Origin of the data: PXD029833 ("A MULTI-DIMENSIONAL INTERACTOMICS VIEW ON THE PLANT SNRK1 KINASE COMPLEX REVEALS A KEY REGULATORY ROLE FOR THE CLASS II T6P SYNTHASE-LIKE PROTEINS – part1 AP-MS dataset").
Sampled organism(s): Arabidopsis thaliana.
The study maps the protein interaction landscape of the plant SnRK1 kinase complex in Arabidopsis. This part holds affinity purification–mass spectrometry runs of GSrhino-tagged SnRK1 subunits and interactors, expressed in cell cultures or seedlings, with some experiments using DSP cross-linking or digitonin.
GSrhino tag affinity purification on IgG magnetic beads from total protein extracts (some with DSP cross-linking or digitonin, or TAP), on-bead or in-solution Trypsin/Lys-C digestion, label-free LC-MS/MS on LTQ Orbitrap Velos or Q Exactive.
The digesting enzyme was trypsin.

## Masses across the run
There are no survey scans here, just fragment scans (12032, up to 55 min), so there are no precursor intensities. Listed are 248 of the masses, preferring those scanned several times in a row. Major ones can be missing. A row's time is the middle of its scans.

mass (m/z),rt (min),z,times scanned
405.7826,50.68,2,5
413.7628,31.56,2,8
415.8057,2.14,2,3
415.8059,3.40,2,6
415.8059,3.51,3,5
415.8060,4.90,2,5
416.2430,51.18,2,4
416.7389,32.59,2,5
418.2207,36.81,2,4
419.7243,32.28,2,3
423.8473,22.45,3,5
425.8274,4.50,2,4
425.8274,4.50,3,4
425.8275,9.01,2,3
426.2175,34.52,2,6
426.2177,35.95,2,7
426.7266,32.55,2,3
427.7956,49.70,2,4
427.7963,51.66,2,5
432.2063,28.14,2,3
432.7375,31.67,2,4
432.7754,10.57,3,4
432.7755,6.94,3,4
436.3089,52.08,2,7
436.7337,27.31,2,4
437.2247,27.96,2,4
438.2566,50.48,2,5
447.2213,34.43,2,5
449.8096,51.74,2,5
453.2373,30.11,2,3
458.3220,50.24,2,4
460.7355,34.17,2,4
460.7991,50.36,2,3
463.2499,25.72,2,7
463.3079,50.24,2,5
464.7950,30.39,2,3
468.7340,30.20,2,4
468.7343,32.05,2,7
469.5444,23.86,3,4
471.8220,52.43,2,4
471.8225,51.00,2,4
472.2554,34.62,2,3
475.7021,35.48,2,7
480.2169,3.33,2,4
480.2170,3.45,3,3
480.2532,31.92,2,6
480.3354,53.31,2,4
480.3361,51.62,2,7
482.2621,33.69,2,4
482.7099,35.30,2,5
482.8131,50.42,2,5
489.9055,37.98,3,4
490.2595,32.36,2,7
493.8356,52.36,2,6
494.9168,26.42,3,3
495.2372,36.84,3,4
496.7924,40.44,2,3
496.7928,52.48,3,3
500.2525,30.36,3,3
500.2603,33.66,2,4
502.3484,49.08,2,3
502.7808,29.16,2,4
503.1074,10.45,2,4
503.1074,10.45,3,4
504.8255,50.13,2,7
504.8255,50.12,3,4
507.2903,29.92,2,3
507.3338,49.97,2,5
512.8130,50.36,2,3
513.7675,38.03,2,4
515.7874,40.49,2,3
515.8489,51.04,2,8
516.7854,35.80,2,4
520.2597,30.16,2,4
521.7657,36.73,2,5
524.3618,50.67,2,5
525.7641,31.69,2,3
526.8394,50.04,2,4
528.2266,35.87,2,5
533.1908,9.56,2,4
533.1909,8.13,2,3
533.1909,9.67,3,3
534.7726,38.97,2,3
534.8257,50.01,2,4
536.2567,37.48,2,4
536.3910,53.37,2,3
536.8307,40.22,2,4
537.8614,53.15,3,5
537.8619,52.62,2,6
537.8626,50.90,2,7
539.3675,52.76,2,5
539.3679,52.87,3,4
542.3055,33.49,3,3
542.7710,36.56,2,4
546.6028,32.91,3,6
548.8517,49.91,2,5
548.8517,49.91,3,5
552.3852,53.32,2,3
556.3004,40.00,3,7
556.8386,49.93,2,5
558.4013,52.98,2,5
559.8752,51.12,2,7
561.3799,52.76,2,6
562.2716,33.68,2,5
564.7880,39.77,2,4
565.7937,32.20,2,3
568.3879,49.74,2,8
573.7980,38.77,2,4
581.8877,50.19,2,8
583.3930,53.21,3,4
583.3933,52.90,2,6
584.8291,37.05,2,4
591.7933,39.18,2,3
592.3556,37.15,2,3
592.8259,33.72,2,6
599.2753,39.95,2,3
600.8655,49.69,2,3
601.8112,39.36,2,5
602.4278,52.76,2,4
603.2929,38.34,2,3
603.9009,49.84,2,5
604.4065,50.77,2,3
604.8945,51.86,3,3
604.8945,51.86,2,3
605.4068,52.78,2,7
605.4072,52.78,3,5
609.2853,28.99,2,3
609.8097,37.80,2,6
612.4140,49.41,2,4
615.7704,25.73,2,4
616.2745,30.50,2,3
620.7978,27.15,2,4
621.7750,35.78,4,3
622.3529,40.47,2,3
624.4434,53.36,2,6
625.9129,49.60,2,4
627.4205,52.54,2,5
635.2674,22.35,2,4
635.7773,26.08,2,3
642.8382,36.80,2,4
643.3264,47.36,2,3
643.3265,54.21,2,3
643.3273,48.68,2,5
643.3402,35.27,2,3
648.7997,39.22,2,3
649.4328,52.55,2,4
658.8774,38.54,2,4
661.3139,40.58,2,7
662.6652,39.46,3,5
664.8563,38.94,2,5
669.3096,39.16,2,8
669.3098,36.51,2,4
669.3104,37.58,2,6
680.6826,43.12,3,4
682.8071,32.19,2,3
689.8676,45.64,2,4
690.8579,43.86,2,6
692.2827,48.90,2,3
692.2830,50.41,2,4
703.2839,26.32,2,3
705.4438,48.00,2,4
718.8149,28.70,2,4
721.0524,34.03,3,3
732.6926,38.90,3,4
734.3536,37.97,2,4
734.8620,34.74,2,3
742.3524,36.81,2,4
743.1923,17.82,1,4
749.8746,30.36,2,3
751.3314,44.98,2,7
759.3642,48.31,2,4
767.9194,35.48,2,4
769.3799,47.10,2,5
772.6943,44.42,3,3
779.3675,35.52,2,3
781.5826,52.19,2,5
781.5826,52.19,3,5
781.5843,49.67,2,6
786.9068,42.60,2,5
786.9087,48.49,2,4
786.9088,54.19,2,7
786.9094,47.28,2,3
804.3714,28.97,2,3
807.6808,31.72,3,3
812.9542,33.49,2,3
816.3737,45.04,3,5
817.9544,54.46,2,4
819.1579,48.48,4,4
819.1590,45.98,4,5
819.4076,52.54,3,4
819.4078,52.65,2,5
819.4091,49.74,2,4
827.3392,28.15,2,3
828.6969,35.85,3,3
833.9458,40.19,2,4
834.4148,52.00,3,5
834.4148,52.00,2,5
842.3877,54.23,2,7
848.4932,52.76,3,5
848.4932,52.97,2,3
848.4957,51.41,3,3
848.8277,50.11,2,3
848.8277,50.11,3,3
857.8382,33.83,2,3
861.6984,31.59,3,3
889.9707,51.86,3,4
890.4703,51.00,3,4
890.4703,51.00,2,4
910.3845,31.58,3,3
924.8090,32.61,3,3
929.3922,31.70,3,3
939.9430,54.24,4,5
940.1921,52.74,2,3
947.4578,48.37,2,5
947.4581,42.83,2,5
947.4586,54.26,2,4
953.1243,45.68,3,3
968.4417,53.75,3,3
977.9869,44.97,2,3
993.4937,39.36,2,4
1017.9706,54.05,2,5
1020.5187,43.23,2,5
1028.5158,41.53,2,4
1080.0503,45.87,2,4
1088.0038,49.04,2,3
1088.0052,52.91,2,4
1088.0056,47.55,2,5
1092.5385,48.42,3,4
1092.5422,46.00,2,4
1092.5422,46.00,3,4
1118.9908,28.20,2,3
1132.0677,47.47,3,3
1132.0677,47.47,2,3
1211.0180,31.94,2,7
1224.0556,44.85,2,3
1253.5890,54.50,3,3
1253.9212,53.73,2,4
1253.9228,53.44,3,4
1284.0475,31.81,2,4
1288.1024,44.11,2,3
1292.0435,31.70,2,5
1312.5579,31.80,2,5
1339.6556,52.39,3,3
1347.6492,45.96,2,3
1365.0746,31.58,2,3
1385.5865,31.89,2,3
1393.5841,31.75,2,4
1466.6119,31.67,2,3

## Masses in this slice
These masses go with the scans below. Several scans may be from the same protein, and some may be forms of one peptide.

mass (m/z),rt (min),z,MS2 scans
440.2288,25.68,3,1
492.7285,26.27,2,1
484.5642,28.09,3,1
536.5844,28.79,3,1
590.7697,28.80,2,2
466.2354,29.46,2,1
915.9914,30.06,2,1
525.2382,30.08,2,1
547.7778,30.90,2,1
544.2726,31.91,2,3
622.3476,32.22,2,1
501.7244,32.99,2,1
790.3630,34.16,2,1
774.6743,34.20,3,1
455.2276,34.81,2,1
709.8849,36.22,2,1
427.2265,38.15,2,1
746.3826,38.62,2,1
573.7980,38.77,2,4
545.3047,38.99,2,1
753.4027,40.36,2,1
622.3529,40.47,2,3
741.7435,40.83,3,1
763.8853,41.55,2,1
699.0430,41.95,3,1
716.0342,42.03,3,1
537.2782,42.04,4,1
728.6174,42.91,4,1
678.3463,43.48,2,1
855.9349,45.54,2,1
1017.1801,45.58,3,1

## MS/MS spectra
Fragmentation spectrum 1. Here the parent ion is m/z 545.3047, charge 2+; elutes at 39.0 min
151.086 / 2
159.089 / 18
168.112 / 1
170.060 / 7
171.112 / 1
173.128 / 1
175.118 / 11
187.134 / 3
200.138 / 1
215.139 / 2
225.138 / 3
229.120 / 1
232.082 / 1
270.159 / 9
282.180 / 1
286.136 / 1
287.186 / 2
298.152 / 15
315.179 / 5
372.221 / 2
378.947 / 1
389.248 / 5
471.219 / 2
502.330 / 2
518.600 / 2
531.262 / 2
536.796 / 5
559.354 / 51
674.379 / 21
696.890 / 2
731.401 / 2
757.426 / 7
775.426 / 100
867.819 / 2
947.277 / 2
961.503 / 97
Annotation:
ion	m/z
immonium W	159.089
internal GL	171.112
y1	175.118
internal LT	215.139
internal DGL	286.136
a2	287.186
b2-NH3	298.152
b2	315.179
y3-NH3	372.221
y3	389.248
y4	502.330
precursor-NH3++	536.796
y5	559.354
y6	674.379
y7-H2O	757.426
y7	775.426
y8	961.503
ID: KWTDGLTLR
Match confidence: near certain
Source protein: 26S proteasome non-ATPase regulatory subunit 14 homolog (RPN11, Q9LT08)

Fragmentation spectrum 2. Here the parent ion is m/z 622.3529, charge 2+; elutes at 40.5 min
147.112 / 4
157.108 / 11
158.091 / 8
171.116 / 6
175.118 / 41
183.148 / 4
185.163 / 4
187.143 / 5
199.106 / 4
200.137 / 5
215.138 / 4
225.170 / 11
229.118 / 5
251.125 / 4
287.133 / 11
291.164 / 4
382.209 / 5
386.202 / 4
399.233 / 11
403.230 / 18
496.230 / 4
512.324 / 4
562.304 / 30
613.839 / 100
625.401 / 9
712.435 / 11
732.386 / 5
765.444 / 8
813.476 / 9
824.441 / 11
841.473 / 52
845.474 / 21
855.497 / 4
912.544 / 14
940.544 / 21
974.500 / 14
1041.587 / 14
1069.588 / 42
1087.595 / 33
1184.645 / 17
Annotation:
ion	m/z
y1-H2O	157.108
y1-NH3	158.091
y1	175.118
internal EV	229.118
y2-NH3	287.133
b3-NH3	382.209
y3-NH3	386.202
b3	399.233
y3	403.230
b4	512.324
precursor-NH3++	613.839
b5	625.401
b6	712.435
y6	732.386
a7	813.476
b7-NH3	824.441
b7	841.473
y7	845.474
a8	912.544
b8	940.544
y8	974.500
a9	1041.587
b9	1069.588
y9	1087.595
ID: RLELLSEVER
Match confidence: near certain
Source protein: EMB2765 (AXX17_At2g35650, A0A178VV92)

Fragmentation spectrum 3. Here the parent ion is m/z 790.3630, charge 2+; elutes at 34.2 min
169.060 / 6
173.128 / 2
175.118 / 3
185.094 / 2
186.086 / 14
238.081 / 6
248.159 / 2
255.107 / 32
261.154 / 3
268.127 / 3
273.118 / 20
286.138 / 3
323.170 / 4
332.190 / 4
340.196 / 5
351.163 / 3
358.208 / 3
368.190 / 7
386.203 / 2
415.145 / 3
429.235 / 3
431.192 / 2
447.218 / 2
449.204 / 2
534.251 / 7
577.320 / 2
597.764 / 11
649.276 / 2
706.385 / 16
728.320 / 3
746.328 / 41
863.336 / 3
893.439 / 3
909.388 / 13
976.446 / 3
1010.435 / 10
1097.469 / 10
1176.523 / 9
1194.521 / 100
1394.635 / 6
Annotation:
ion	m/z
b2-NH3	169.060
b2	186.086
b3-H2O	255.107
y3	261.154
internal PST-H2O	268.127
b3	273.118
internal PST	286.138
y4	332.190
a4	358.208
b4-H2O	368.190
b4	386.203
internal PDSD	415.145
y5	447.218
internal PSTY	449.204
y6	534.251
y12++	597.764
y7	649.276
y8-H2O	728.320
y8	746.328
y9	909.388
y10	1010.435
y11	1097.469
y12	1194.521
y14	1394.635
ID: GQSLPSTYPDSDAGGK
Match confidence: near certain
Source protein: UBP1-associated proteins 1A (UBA1A, Q9SHZ6)

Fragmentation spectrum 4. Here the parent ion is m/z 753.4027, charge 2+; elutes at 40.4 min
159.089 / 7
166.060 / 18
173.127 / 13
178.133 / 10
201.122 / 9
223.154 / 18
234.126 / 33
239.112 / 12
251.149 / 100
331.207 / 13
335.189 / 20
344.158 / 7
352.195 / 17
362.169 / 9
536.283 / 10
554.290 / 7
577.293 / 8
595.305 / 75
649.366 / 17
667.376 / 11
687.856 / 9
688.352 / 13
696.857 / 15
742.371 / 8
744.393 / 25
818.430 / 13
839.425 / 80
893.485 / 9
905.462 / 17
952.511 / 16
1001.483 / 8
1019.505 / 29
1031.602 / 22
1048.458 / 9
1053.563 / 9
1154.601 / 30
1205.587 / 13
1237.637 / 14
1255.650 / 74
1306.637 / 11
Annotation:
ion	m/z
a2	223.154
internal HT	239.112
b2	251.149
y3	335.189
internal PYT-H2O	344.158
b3	352.195
internal PYT	362.169
b5-H2O	536.283
b5	554.290
y5-H2O	577.293
y5	595.305
b6-H2O	649.366
b6	667.376
y12-H2O++	687.856
y12-H2O++ M+1	688.352
y12++	696.857
y6	742.371
precursor-H2O++	744.393
y7	839.425
b8-H2O	893.485
y8	952.511
y9	1053.563
y10	1154.601
y11-H2O	1237.637
y11	1255.650
ID: LHTTTLPFPYTSK
Match confidence: near certain
Source protein: Poly [ADP-ribose] polymerase (AT9943_LOCUS14638, A0A7G2EWU6)

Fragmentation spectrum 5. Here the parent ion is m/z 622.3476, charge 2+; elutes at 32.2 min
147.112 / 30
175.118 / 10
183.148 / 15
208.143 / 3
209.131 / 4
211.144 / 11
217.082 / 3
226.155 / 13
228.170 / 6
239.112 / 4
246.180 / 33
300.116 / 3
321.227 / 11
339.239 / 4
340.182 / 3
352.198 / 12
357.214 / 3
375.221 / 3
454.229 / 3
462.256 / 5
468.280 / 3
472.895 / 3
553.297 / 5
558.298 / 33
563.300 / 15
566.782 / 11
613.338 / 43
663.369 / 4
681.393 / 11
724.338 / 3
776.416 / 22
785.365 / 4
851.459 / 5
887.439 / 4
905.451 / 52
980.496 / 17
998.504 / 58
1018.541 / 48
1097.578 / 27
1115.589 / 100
Annotation:
ion	m/z
y1	147.112
internal PL-CO	183.148
b2-H2O	208.143
b2-NH3	209.131
internal PL	211.144
internal SE	217.082
b2	226.155
y2-H2O	228.170
y2	246.180
b3-H2O	321.227
b3	339.239
y3-H2O	357.214
y3	375.221
internal PLEN	454.229
y4	462.256
b4	468.280
internal PLENV	553.297
y10++	558.298
y5	563.300
precursor-H2O++	613.338
b6	681.393
y7	776.416
b8-H2O	851.459
y8-H2O	887.439
y8	905.451
b9-H2O	980.496
b9	998.504
y9	1018.541
b10	1097.578
y10	1115.589
ID: KPLENVTSEVK
Match confidence: near certain
Source protein: GBF-interacting protein 1 N-terminal domain-containing protein (Q9LVK1)

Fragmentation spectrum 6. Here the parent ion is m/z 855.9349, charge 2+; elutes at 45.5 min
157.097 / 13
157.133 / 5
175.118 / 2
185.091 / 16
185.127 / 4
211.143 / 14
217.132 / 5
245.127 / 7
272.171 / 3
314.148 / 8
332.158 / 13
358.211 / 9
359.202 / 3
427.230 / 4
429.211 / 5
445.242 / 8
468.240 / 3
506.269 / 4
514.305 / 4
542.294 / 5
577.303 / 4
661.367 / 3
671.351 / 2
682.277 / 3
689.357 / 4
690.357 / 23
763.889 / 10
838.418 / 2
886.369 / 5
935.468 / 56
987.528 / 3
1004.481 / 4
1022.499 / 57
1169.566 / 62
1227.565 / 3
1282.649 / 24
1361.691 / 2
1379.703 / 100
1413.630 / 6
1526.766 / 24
Annotation:
ion	m/z
a2	157.097
y1	175.118
b2	185.091
internal PL	211.143
internal PF-CO	217.132
internal PF	245.127
y2	272.171
b3-H2O	314.148
b3	332.158
internal FPL	358.211
y3	359.202
b4	429.211
internal PLFS	445.242
y8++	468.240
y4	506.269
b5	542.294
y5	577.303
a6	661.367
b6-H2O	671.351
b6	689.357
y12++	690.357
y13++	763.889
y7	838.418
y8	935.468
y9-H2O	1004.481
y9	1022.499
y10	1169.566
y11	1282.649
y12-H2O	1361.691
y12	1379.703
y13	1526.766
ID: SPFPLFSPNFAFSPR
Match confidence: near certain
Source protein: VQ domain-containing protein (At5g46780, A0A178UU33)

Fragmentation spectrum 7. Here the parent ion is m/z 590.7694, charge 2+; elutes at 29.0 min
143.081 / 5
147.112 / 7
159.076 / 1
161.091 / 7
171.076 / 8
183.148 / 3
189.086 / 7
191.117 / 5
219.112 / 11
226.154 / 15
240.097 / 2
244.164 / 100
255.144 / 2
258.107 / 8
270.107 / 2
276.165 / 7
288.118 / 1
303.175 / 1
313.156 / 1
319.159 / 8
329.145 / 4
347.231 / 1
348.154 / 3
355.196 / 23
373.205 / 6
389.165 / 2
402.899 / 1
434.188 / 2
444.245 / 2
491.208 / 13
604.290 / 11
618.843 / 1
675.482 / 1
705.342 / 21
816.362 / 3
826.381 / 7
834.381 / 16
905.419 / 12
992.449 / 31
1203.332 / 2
Annotation:
ion	m/z
y1	147.112
internal SA	159.076
a2	161.091
b2-H2O	171.076
b2	189.086
b3-H2O	258.107
internal SAE-H2O	270.107
internal SAE	288.118
y3	319.159
b4-H2O	329.145
internal TSAE	389.165
y4	434.188
y5	491.208
y6	604.290
y7	705.342
y8-H2O	816.362
y8	834.381
y9	905.419
y10	992.449
ID: STSAETIGDGDK
Match confidence: near certain
Source protein: La-related protein 1A (LARP1A, Q940X9)

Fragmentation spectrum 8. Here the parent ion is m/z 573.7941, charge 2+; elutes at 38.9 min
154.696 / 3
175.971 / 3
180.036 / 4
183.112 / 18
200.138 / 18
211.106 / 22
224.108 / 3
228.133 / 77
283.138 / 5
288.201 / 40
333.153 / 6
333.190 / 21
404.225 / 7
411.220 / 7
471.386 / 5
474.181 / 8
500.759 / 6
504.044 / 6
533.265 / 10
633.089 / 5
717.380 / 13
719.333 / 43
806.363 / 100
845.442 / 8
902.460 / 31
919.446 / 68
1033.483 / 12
Annotation:
ion	m/z
a2	200.138
b2-NH3	211.106
b2	228.133
y2	333.190
y3	404.225
b4-NH3	411.220
y4	533.265
y6	719.333
y7	806.363
y8	919.446
y9	1033.483
ID: LNISGEEAWK
Match confidence: near certain
Source protein: DNA-damage-repair/toleration protein 111 (DRT111, P42698)

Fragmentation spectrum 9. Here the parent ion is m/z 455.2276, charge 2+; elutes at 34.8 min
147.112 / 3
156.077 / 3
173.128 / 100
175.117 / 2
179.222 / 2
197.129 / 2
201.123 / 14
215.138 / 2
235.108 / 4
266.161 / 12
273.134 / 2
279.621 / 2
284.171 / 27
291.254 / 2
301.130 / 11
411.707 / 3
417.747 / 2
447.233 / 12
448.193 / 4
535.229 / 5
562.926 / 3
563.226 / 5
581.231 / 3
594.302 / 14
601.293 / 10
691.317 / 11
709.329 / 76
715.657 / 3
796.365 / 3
Annotation:
ion	m/z
y1	147.112
a2	173.128
b2	201.123
y2-H2O	266.161
internal YH-CO	273.134
y2	284.171
internal YH	301.130
y6++	411.707
y3	447.233
internal DFYH	563.226
y4	594.302
y5-H2O	691.317
y5	709.329
ID: SLDFYHK
Match confidence: near certain
Source protein: La-related protein 1A (LARP1A, Q940X9)

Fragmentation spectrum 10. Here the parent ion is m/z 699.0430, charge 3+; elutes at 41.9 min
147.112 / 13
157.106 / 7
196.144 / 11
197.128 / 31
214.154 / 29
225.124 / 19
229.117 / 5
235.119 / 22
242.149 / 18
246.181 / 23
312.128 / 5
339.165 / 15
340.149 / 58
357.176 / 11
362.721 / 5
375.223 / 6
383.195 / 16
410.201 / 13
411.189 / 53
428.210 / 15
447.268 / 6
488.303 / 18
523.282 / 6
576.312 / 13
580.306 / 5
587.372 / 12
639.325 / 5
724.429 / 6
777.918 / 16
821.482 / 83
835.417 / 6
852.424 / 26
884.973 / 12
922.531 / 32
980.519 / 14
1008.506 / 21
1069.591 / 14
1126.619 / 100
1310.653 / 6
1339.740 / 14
Annotation:
ion	m/z
y1	147.112
a2	214.154
b2-NH3	225.124
internal LD	229.117
internal PH	235.119
b2	242.149
y2	246.181
b3-H2O	339.165
b3-NH3	340.149
b3	357.176
y6++	362.721
y3	375.223
b4-H2O	410.201
b4-NH3	411.189
b4	428.210
internal PHVI	447.268
y4	488.303
b5-H2O	523.282
internal PHVIE	576.312
b6-H2O	580.306
y5	587.372
y6	724.429
y16++	777.918
y7	821.482
b10-H2O	852.424
y8	922.531
b12-H2O	1008.506
y9	1069.591
y10	1126.619
y13	1339.740
ID: QLDALGGTGGVGFTPHVIEVK
Match confidence: near certain
Source protein: AT-hook motif nuclear-localized protein 13 (AHL13, Q940I0)

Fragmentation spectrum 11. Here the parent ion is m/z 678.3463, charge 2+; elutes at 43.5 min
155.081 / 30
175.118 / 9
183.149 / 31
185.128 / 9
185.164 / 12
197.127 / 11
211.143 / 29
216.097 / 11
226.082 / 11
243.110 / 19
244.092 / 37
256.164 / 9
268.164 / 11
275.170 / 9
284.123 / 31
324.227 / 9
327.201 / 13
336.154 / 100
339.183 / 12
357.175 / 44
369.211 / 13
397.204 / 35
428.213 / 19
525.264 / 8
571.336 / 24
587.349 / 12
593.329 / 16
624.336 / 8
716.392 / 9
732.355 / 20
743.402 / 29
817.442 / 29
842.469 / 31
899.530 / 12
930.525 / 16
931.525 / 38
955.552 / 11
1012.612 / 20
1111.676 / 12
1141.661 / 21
Annotation:
ion	m/z
a2	216.097
b2-H2O	226.082
b2	244.092
internal APV	268.164
internal PGE	284.123
y3	336.154
b3	357.175
internal PGEI	397.204
b4	428.213
b5	525.264
internal PVPGEI	593.329
b6	624.336
y7	732.355
ID: NELAPVPGEIPGY
Match confidence: near certain
Source protein: DNA-damage-repair/toleration protein 111 (DRT111, P42698)

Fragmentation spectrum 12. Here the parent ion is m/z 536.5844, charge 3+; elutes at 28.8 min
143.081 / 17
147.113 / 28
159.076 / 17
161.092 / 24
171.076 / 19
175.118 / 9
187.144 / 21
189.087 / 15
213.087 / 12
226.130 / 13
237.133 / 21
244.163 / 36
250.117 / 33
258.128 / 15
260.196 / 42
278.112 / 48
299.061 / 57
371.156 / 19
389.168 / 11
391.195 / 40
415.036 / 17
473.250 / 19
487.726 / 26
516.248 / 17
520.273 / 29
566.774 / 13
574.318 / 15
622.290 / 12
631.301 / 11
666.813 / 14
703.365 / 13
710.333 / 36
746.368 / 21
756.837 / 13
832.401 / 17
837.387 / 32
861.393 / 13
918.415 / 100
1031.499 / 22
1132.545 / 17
Compared with scan 7, the neutral mass is about 427.21 Da heavier. The peaks in common include scan 7's b2 and y1. Shifted by that mass: that scan's y3 to 746.368 (y7 here), y4 to 861.393 (y8 here), y5 to 918.415 (y9 here), y6 to 1031.499 (y10 here), y7 to 1132.545 (y11 here).
Annotation:
ion	m/z
y1	147.113
internal SA	159.076
a2	161.092
b2-H2O	171.076
b2	189.087
y2	244.163
internal TSAE	389.168
y10++	516.248
y11++	566.774
y5	574.318
y12-H2O++	622.290
y12++	631.301
y13++	666.813
y14++	710.333
y7	746.368
y8	861.393
y9	918.415
y10	1031.499
y11	1132.545
ID: STSAETIGDGDKDSPK
Match confidence: near certain
Source protein: La-related protein 1A (LARP1A, Q940X9)

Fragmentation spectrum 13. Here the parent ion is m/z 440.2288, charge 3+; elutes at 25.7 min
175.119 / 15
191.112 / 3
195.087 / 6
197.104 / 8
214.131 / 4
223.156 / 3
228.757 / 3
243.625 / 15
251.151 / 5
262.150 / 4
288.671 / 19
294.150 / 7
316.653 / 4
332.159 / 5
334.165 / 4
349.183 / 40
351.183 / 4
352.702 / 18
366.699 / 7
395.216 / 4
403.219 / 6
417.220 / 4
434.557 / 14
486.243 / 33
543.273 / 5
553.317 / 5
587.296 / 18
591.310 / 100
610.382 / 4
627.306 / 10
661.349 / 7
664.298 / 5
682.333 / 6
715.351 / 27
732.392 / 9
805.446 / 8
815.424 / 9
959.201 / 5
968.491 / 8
Annotation:
ion	m/z
y1	175.119
b2	195.087
internal GR	214.131
y4++	243.625
y2	262.150
y5++	294.150
y3-NH3	332.159
b3-NH3	334.165
y3	349.183
b3	351.183
b8++	366.699
b9++	417.220
precursor-NH3+++	434.557
y4	486.243
y5	587.296
y12++	591.310
b7	661.349
y7	715.351
b8	732.392
b9-H2O	815.424
y10	968.491
ID: HGRPGVGATHSSR
Match confidence: near certain
Source protein: Small ribosomal subunit protein uS19u (RPS15A, Q08112) (or a close relative)

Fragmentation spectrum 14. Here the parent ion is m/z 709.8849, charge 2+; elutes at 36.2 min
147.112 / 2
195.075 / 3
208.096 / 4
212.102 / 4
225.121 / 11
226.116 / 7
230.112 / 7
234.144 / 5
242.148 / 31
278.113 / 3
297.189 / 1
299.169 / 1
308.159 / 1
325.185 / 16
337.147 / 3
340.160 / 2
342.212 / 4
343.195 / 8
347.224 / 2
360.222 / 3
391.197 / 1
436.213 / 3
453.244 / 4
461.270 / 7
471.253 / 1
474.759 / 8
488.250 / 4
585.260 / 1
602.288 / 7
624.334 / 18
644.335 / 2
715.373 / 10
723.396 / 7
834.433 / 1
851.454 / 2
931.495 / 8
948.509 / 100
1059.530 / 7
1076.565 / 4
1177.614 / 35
Annotation:
ion	m/z
y1	147.112
internal QT-H2O	212.102
b2-NH3	225.121
internal QP	226.116
internal QT	230.112
y2	234.144
b2	242.148
internal YN	278.113
b3-H2O	325.185
b3	343.195
y3	347.224
internal QVY	391.197
b4-H2O	453.244
y4	461.270
b4	471.253
y8++	474.759
internal PQVY	488.250
internal PQVYN	602.288
y5	624.334
y11-H2O++	644.335
internal PQVYNI	715.373
y6	723.396
y7-NH3	834.433
y7	851.454
y8	948.509
y9-NH3	1059.530
y9	1076.565
y10	1177.614
ID: LQTQPQVYNISK
Match confidence: near certain
Source protein: Protein HAIKU1 (IKU1, O82170)

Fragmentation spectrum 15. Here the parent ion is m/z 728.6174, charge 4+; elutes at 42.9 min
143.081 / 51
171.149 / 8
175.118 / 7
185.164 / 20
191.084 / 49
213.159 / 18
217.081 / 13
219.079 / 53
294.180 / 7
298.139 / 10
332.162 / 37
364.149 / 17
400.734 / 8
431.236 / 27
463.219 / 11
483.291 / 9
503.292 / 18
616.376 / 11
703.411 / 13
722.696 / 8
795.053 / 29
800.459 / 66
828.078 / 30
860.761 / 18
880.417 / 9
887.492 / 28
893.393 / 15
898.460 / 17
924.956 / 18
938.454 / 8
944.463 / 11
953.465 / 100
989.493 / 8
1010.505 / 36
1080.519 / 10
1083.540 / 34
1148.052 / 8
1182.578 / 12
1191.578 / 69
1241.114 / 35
Annotation: no ion series assigned
ID: no confident match

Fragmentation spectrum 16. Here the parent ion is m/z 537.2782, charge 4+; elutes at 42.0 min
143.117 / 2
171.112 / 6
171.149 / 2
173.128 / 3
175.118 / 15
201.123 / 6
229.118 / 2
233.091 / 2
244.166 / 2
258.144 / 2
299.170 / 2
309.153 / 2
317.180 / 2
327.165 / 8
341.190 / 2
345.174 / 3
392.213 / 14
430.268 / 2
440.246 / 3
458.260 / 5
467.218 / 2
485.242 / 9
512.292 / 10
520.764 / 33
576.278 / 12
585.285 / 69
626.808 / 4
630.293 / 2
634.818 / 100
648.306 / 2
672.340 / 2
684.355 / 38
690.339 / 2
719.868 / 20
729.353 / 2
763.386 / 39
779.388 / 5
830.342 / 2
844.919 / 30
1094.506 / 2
Annotation:
ion	m/z
a2	143.117
b2	171.112
internal SI-CO	173.128
y1	175.118
internal SI	201.123
internal VE	229.118
b3	258.144
a4	317.180
b4-H2O	327.165
b4	345.174
y6++	392.213
a5	430.268
b5-H2O	440.246
b5	458.260
y8++	485.242
y4	512.292
y9++	520.764
y10-H2O++	576.278
y10++	585.285
y11++	634.818
y12++	684.355
b7-H2O	690.339
y13++	719.868
y14++	763.386
b8	779.388
y15++	844.919
ID: IGSSIYSAVVEAADRDVTHR
Match confidence: near certain
Source protein: UBP1-associated proteins 1A (UBA1A, Q9SHZ6)

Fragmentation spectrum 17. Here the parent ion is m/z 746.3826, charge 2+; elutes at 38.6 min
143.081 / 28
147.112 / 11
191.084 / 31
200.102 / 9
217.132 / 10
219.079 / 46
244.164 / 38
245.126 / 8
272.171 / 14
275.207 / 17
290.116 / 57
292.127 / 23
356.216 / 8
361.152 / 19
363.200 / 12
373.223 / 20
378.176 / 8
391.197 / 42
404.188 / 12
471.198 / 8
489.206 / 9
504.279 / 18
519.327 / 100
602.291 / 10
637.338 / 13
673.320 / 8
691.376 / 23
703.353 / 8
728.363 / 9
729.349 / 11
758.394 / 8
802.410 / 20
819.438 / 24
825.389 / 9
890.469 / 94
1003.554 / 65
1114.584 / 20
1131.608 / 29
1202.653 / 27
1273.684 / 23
Annotation:
ion	m/z
internal AA	143.081
y1	147.112
a2	191.084
internal AQ	200.102
internal PF-CO	217.132
b2	219.079
internal PF	245.126
y2	275.207
b3	290.116
b4	361.152
internal PFK	373.223
b5-H2O	471.198
b5	489.206
y4	519.327
b6	602.291
y6	691.376
y7-NH3	802.410
y7	819.438
y8	890.469
y9	1003.554
y10-NH3	1114.584
y10	1131.608
y11	1202.653
y12	1273.684
ID: SMAAQLAQGDPFKK
Match confidence: near certain
Source protein: Pentatricopeptide repeat-containing protein At1g80270, mitochondrial (At1g80270, Q9C977)

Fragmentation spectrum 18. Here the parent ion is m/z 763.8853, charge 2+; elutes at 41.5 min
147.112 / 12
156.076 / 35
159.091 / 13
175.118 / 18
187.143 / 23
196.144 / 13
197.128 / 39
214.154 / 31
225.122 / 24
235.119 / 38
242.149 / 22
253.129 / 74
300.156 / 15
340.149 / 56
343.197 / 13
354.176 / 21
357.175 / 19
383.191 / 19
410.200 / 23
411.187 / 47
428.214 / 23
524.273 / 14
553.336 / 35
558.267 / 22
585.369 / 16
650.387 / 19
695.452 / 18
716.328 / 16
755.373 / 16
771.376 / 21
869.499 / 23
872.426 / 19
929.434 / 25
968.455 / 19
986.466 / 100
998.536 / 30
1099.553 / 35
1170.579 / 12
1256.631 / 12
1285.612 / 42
Compared with scan 10, this peptide measures about 568.35 Da lighter. Shared peaks include scan 10's b2, b3 and b4. Shifted by that mass: that scan's y6 to 156.076 (y1 here), y7 to 253.129 (y2 here), y8 to 354.176 (y3 here), y10 to 558.267 (y5 here), y13 to 771.376 (y8 here).
Annotation:
ion	m/z
y1	156.076
a2	214.154
b2-NH3	225.122
y2-H2O	235.119
b2	242.149
y2	253.129
internal LDA	300.156
b3-NH3	340.149
y3	354.176
b3	357.175
b4-H2O	410.200
b4-NH3	411.187
b4	428.214
b5-NH3	524.273
y5	558.267
precursor-NH3++	755.373
y8	771.376
y9	872.426
y11-H2O	968.455
y11	986.466
y12	1099.553
y13	1170.579
b14-H2O	1256.631
y14	1285.612
ID: QLDALGGTGGVGFTPH
Match confidence: near certain
Source protein: AT-hook motif nuclear-localized protein 13 (AHL13, Q940I0)

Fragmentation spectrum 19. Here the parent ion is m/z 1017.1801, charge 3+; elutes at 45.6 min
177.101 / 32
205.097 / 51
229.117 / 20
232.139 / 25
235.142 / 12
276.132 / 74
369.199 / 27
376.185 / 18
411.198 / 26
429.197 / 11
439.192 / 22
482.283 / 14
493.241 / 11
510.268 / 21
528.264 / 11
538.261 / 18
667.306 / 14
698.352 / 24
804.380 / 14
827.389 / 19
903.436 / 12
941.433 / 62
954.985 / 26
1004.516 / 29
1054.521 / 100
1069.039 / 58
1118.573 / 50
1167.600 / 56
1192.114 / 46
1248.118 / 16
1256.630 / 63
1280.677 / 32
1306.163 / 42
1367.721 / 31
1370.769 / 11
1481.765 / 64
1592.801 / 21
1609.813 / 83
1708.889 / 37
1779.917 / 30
Annotation:
ion	m/z
a2	177.101
b2	205.097
internal VE	229.117
y2	232.139
b3	276.132
y3	369.199
internal VEF	376.185
a4	411.198
internal EVEA	429.197
b4	439.192
y4	482.283
a5	510.268
b5	538.261
b6	667.306
y6	698.352
y7	827.389
y8	941.433
y17++	954.985
y18++	1004.516
y9	1054.521
y19++	1069.039
y20++	1118.573
y10	1167.600
y21++	1192.114
y22-NH3++	1248.118
y22++	1256.630
y11	1280.677
y23++	1306.163
y12	1367.721
y13	1481.765
y14-NH3	1592.801
y14	1609.813
y15	1708.889
y16	1779.917
ID: GFAYVEFVEVEAVQNSLILNESELHGR
Match confidence: near certain
Source protein: Polyadenylate-binding protein 1 (PABN1, Q93VI4)

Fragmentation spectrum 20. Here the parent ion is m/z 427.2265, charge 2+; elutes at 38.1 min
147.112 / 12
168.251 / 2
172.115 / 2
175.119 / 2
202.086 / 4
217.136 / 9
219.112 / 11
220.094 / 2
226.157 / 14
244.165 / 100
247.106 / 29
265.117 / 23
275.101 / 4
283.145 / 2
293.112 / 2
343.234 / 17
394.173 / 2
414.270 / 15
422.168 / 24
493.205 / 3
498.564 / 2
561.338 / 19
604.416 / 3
Annotation:
ion	m/z
y1	147.112
internal FA	219.112
y2	244.165
a2	265.117
b2-H2O	275.101
b2	293.112
y3	343.234
y4	414.270
b3-H2O	422.168
b4-H2O	493.205
y5	561.338
ID: EYFAVPK
Match confidence: near certain
Source protein: Pre-mRNA cleavage factor Im 25 kDa subunit 2 (CFIS2, Q8GXS3)

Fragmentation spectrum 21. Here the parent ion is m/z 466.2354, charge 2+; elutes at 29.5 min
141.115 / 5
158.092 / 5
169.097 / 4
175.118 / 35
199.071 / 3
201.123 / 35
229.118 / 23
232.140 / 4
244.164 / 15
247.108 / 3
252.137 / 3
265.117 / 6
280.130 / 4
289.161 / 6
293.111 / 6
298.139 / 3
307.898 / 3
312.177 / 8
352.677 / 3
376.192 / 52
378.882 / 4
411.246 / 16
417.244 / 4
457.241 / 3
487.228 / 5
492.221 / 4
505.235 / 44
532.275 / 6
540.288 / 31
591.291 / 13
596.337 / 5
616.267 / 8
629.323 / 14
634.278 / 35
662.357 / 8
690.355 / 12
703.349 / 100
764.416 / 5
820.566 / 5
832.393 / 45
Annotation:
ion	m/z
y1-NH3	158.092
y1	175.118
a2	201.123
b2	229.118
internal EY-CO	265.117
internal EY	293.111
y2	312.177
y3	411.246
y4	540.288
y5	703.349
y6	832.393
ID: VEYEVHR
Match confidence: near certain
Source protein: AP-2 complex subunit sigma (AP17, Q84WL9)

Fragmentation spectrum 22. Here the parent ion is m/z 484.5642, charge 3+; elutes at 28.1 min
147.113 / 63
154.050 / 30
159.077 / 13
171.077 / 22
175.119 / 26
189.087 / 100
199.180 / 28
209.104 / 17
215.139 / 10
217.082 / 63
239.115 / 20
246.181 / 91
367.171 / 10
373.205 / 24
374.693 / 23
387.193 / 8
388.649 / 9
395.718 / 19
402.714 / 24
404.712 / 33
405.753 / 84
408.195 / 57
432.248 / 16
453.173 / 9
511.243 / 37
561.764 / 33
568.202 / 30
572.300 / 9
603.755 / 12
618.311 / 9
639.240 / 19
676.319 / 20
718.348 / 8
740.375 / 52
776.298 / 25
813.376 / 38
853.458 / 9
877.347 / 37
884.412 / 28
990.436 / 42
Annotation:
ion	m/z
y1	147.113
a2	189.087
internal HA	209.104
internal LT	215.139
b2	217.082
internal TH	239.115
y2	246.181
y4	432.248
internal AHED	453.173
y9++	511.243
y10++	561.764
b11++	603.755
y11++	618.311
y6	676.319
y7	813.376
y8	884.412
ID: SELTHAHEDADVK
Match confidence: near certain
Source protein: Predicted proline-rich protein (At4g28300, Q9M0H8)

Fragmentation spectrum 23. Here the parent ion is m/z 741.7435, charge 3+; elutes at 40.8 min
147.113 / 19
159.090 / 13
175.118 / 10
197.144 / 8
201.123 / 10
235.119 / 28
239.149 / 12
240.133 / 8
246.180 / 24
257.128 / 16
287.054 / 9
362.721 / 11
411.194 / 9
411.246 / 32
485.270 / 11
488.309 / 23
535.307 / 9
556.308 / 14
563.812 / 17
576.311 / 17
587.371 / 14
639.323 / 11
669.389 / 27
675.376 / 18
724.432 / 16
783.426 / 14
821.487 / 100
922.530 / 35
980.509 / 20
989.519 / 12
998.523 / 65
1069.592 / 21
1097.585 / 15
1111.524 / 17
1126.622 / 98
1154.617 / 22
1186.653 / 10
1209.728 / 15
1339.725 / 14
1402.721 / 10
Relative to scan 10, the neutral mass is about 128.10 Da heavier. Recurring here: that scan's y5, y6, y6++, y7, y8, y9, y10 and y13. Moved by the same mass: scan 10's b3 to 485.270 (b4 here), b4 to 556.308 (b5 here).
Annotation:
ion	m/z
y1	147.113
internal PH	235.119
b2-H2O	239.149
b2-NH3	240.133
y2	246.180
y6++	362.721
y7++	411.246
b4	485.270
y4	488.309
y9++	535.307
b5	556.308
y10++	563.812
internal PHVIE	576.311
y5	587.371
b6	669.389
internal PHVIEV	675.376
y6	724.432
b8	783.426
y7	821.487
y8	922.530
b11-H2O	980.509
b20++	989.519
b11	998.523
y9	1069.592
b12	1097.585
y10	1126.622
b13	1154.617
y13	1339.725
b15	1402.721
ID: KQLDALGGTGGVGFTPHVIEVK
Match confidence: near certain
Source protein: AT-hook motif nuclear-localized protein 13 (AHL13, Q940I0)

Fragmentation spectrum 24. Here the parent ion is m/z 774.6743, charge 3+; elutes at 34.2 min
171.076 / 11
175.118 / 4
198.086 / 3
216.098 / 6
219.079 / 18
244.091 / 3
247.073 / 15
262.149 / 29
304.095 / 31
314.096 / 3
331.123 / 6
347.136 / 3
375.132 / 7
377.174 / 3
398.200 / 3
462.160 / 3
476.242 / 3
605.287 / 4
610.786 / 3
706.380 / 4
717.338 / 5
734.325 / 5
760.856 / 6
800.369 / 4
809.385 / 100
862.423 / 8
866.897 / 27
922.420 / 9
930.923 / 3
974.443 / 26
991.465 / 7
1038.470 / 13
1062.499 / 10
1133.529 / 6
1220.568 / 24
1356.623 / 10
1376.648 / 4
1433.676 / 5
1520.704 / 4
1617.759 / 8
Annotation:
ion	m/z
y1	175.118
internal SQ-H2O	198.086
internal SQ	216.098
a2	219.079
internal QD	244.091
b2	247.073
y2	262.149
b3	304.095
internal SQD	331.123
a4	347.136
b4	375.132
y3	377.174
internal PSGGV	398.200
b5	462.160
y4	476.242
y5	605.287
y11++	610.786
y14++	717.338
y6	734.325
y15++	760.856
y16-H2O++	800.369
y16++	809.385
y7	862.423
y17++	866.897
y18-NH3++	922.420
y18++	930.923
y19++	974.443
y8	991.465
y21++	1038.470
y9	1062.499
y10	1133.529
y11	1220.568
y13	1376.648
y14	1433.676
y15	1520.704
y16	1617.759
ID: DMGASQDPSGGVSAAEKEEVDSR
Match confidence: near certain
Source protein: Polyadenylate-binding protein 1 (PABN1, Q93VI4)

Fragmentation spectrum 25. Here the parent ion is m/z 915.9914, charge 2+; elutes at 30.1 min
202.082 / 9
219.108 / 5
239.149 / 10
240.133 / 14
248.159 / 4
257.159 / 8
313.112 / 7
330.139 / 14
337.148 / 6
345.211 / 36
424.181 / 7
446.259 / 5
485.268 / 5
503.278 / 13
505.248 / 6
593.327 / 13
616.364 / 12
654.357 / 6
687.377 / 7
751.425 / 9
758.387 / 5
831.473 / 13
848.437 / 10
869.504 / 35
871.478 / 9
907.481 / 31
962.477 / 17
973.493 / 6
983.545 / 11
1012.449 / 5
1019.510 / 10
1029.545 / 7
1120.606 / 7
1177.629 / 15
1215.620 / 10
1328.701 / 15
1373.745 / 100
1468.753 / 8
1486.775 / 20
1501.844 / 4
Annotation:
ion	m/z
b2	202.082
y2	248.159
internal QK	257.159
b3-NH3	313.112
b3	330.139
y3	345.211
y4	446.259
y5-H2O	485.268
y5	503.278
internal PVGHN	505.248
y6	616.364
b6	654.357
y14++	687.377
y15++	751.425
b8	848.437
y9	869.504
precursor-NH3++	907.481
b9	962.477
y10	983.545
y11	1120.606
y12	1177.629
b12	1215.620
b13	1328.701
y14	1373.745
b15-H2O	1468.753
b15	1486.775
y15	1501.844
ID: SNQKPVGHNPGVIGTPTK
Match confidence: near certain
Source protein: GBF-interacting protein 1 N-terminal domain-containing protein (Q9LVK1)

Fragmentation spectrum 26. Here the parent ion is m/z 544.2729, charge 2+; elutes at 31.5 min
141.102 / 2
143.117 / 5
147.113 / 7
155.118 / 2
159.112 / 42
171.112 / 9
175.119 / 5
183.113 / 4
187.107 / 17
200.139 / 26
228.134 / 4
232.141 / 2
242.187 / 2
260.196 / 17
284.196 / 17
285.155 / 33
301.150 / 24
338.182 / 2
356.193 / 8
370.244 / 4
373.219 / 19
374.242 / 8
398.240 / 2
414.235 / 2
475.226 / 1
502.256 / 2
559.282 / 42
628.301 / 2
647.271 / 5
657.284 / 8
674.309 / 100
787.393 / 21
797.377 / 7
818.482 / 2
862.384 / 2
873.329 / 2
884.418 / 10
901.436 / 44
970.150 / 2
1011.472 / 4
Annotation:
ion	m/z
a2	159.112
y1	175.119
b2	187.107
internal NI-CO	200.139
internal NI	228.134
b3	301.150
y3-NH3	356.193
y3	373.219
b4	414.235
y5	559.282
y6-NH3	657.284
y6	674.309
y7	787.393
y8-NH3	884.418
y8	901.436
ID: SVNIN(deam)GEPTR
Match confidence: near certain
Source protein: DNA-damage-repair/toleration protein 111 (DRT111, P42698)

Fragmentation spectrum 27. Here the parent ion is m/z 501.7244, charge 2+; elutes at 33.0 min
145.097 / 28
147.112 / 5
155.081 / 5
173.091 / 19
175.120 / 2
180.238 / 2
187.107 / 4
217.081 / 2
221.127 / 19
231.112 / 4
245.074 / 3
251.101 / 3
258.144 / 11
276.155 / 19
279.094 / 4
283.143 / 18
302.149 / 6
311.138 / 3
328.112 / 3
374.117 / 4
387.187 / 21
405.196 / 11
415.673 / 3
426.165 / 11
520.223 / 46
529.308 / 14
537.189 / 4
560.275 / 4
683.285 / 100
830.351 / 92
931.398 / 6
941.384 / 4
Annotation:
ion	m/z
a2	145.097
y1	147.112
b2-H2O	155.081
b2	173.091
internal DE-CO	217.081
internal DE	245.074
internal YD-CO	251.101
y2-H2O	258.144
y2	276.155
internal YD	279.094
internal FY-CO	283.143
b3-H2O	302.149
internal FY	311.138
internal DEE	374.117
y3-H2O	387.187
y3	405.196
internal FYD	426.165
y4	520.223
y5	683.285
y6	830.351
y7	931.398
ID: ATFYDEEK
Match confidence: near certain
Source protein: DNA-damage-repair/toleration protein 111 (DRT111, P42698)

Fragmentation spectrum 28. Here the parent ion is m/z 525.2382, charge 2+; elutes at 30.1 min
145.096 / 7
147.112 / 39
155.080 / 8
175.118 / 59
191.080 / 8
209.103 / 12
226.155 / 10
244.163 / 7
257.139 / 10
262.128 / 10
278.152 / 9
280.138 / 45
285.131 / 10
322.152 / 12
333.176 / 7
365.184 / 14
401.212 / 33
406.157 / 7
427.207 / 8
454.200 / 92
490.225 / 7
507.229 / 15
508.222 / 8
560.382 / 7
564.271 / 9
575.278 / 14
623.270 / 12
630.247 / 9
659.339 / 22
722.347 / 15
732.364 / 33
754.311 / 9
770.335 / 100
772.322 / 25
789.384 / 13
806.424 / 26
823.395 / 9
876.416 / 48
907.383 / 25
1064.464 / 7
Annotation:
ion	m/z
y1	147.112
internal AH	209.103
internal HF-CO	257.139
b3-H2O	262.128
y2	278.152
b3	280.138
internal HF	285.131
y3	365.184
internal FEE	406.157
b4	427.207
y7++	454.200
y5	623.270
b7-H2O	754.311
y6	770.335
b7	772.322
ID: AAHFEESMK
Match confidence: near certain
Source protein: Cell division control protein 48 homolog A (CDC48A, P54609) (or a close relative)

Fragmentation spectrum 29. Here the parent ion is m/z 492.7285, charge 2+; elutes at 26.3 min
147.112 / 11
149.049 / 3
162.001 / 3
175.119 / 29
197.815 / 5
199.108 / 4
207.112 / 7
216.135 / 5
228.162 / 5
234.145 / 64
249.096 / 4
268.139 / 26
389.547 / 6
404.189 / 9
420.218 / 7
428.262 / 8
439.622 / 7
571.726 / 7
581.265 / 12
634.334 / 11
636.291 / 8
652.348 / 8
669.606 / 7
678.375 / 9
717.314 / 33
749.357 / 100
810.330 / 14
Annotation:
ion	m/z
y1	175.119
b2	268.139
y3	404.189
b5	581.265
y6	717.314
b7	810.330
ID: (pyro)-QRPTDNDR
Match confidence: very likely
Source protein: Probable ubiquitin-conjugating enzyme E2 18 (UBC18, Q9FMM0) (or a close relative)

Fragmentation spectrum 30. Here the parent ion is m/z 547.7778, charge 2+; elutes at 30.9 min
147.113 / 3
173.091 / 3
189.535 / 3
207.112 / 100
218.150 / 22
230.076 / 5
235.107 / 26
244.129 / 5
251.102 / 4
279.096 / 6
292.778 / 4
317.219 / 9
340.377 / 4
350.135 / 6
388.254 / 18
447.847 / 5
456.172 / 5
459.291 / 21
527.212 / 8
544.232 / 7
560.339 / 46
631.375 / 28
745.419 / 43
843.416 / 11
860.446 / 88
Annotation: no ion series assigned
ID: unassigned

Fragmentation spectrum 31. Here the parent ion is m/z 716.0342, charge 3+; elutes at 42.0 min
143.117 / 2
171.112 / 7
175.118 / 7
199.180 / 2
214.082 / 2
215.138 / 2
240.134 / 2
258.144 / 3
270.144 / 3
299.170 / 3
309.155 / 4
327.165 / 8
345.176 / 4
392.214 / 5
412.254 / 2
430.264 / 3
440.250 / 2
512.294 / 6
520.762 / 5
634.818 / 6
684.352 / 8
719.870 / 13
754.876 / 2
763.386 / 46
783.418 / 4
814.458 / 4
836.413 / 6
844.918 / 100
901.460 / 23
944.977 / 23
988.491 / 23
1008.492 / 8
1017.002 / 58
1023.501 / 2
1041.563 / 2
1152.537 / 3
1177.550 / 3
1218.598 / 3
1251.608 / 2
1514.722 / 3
Same neutral mass as scan 16, in a different charge state and at about the same time. Recurring here: that scan's y4, y6++, y9++, y11++, y12++, y13++, y14++ and y15++.
Annotation:
ion	m/z
a2	143.117
b2	171.112
y1	175.118
b3-H2O	240.134
b3	258.144
b4-H2O	327.165
b4	345.176
y6++	392.214
b5-H2O	440.250
y4	512.294
y9++	520.762
y11++	634.818
y12++	684.352
y13++	719.870
y14-NH3++	754.876
y14++	763.386
y6	783.418
y15-NH3++	836.413
y15++	844.918
y16++	901.460
y17++	944.977
y18++	988.491
y19-NH3++	1008.492
y19++	1017.002
y9-NH3	1023.501
y10-NH3	1152.537
y11-NH3	1251.608
ID: IGSSIYSAVVEAADRDVTHR
Match confidence: near certain
Source protein: UBP1-associated proteins 1A (UBA1A, Q9SHZ6)

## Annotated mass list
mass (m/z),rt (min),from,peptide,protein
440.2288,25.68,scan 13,HGRPGVGATHSSR,RPS15A (or a close relative)
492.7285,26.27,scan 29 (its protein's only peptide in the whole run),(pyro)-QRPTDNDR,UBC18 (or a close relative) (rests on one peptide)
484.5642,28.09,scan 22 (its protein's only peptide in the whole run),SELTHAHEDADVK,Predicted proline-rich protein (Q9M0H8) (rests on one peptide)
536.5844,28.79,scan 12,STSAETIGDGDKDSPK,LARP1A
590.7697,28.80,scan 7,STSAETIGDGDK,LARP1A
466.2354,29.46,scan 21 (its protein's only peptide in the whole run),VEYEVHR,AP17 (rests on one peptide)
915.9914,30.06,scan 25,SNQKPVGHNPGVIGTPTK,GBF-interacting protein 1 N-terminal domain-containing protein (Q9LVK1)
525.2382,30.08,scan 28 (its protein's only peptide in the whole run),AAHFEESMK,CDC48A (or a close relative) (rests on one peptide)
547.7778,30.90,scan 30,not assigned,-
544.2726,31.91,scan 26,SVNIN(deam)GEPTR,DRT111
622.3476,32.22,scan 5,KPLENVTSEVK,GBF-interacting protein 1 N-terminal domain-containing protein (Q9LVK1)
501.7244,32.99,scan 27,ATFYDEEK,DRT111
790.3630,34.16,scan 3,GQSLPSTYPDSDAGGK,UBA1A
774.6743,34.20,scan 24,DMGASQDPSGGVSAAEKEEVDSR,PABN1
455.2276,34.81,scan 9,SLDFYHK,LARP1A
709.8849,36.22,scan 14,LQTQPQVYNISK,IKU1
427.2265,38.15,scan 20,EYFAVPK,CFIS2
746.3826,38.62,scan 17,SMAAQLAQGDPFKK,At1g80270
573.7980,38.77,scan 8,LNISGEEAWK,DRT111
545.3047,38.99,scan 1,KWTDGLTLR,RPN11
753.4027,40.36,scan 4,LHTTTLPFPYTSK,Poly [ADP-ribose] polymerase (A0A7G2EWU6)
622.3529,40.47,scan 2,RLELLSEVER,EMB2765 (A0A178VV92)
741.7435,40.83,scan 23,KQLDALGGTGGVGFTPHVIEVK,AHL13
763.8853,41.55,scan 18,QLDALGGTGGVGFTPH,AHL13
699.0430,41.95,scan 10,QLDALGGTGGVGFTPHVIEVK,AHL13
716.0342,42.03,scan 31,IGSSIYSAVVEAADRDVTHR,UBA1A
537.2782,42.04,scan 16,IGSSIYSAVVEAADRDVTHR,UBA1A
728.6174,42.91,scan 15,not assigned,-
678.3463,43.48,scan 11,NELAPVPGEIPGY,DRT111
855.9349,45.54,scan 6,SPFPLFSPNFAFSPR,VQ domain-containing protein (A0A178UU33)
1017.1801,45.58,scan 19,GFAYVEFVEVEAVQNSLILNESELHGR,PABN1

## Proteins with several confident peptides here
- Scans 3, 16 and 31: 2 peptides of UBP1-associated proteins 1A (UBA1A, Q9SHZ6). These scans cover residues 85-104 and 307-322 of its 343 residues.
- Scans 5 and 25: 2 peptides of GBF-interacting protein 1 N-terminal domain-containing protein (Q9LVK1). These scans cover residues 86-96 and 363-380 of its 870 residues.
- Scans 7, 9 and 12: 3 peptides of La-related protein 1A (LARP1A, Q940X9). These scans cover residues 365-380 and 763-769 of its 826 residues.
- Scans 8, 11, 26 and 27: 4 peptides of DNA-damage-repair/toleration protein 111 (DRT111, P42698). These scans cover residues 162-171, 274-283, 364-371 and 375-387 of its 387 residues.
- Scans 10, 18 and 23: 3 peptides of AT-hook motif nuclear-localized protein 13 (AHL13, Q940I0). These scans cover residues 208-229 of its 439 residues.
- Scans 19 and 24: 2 peptides of Polyadenylate-binding protein 1 (PABN1, Q93VI4). These scans cover residues 81-103 and 144-170 of its 227 residues.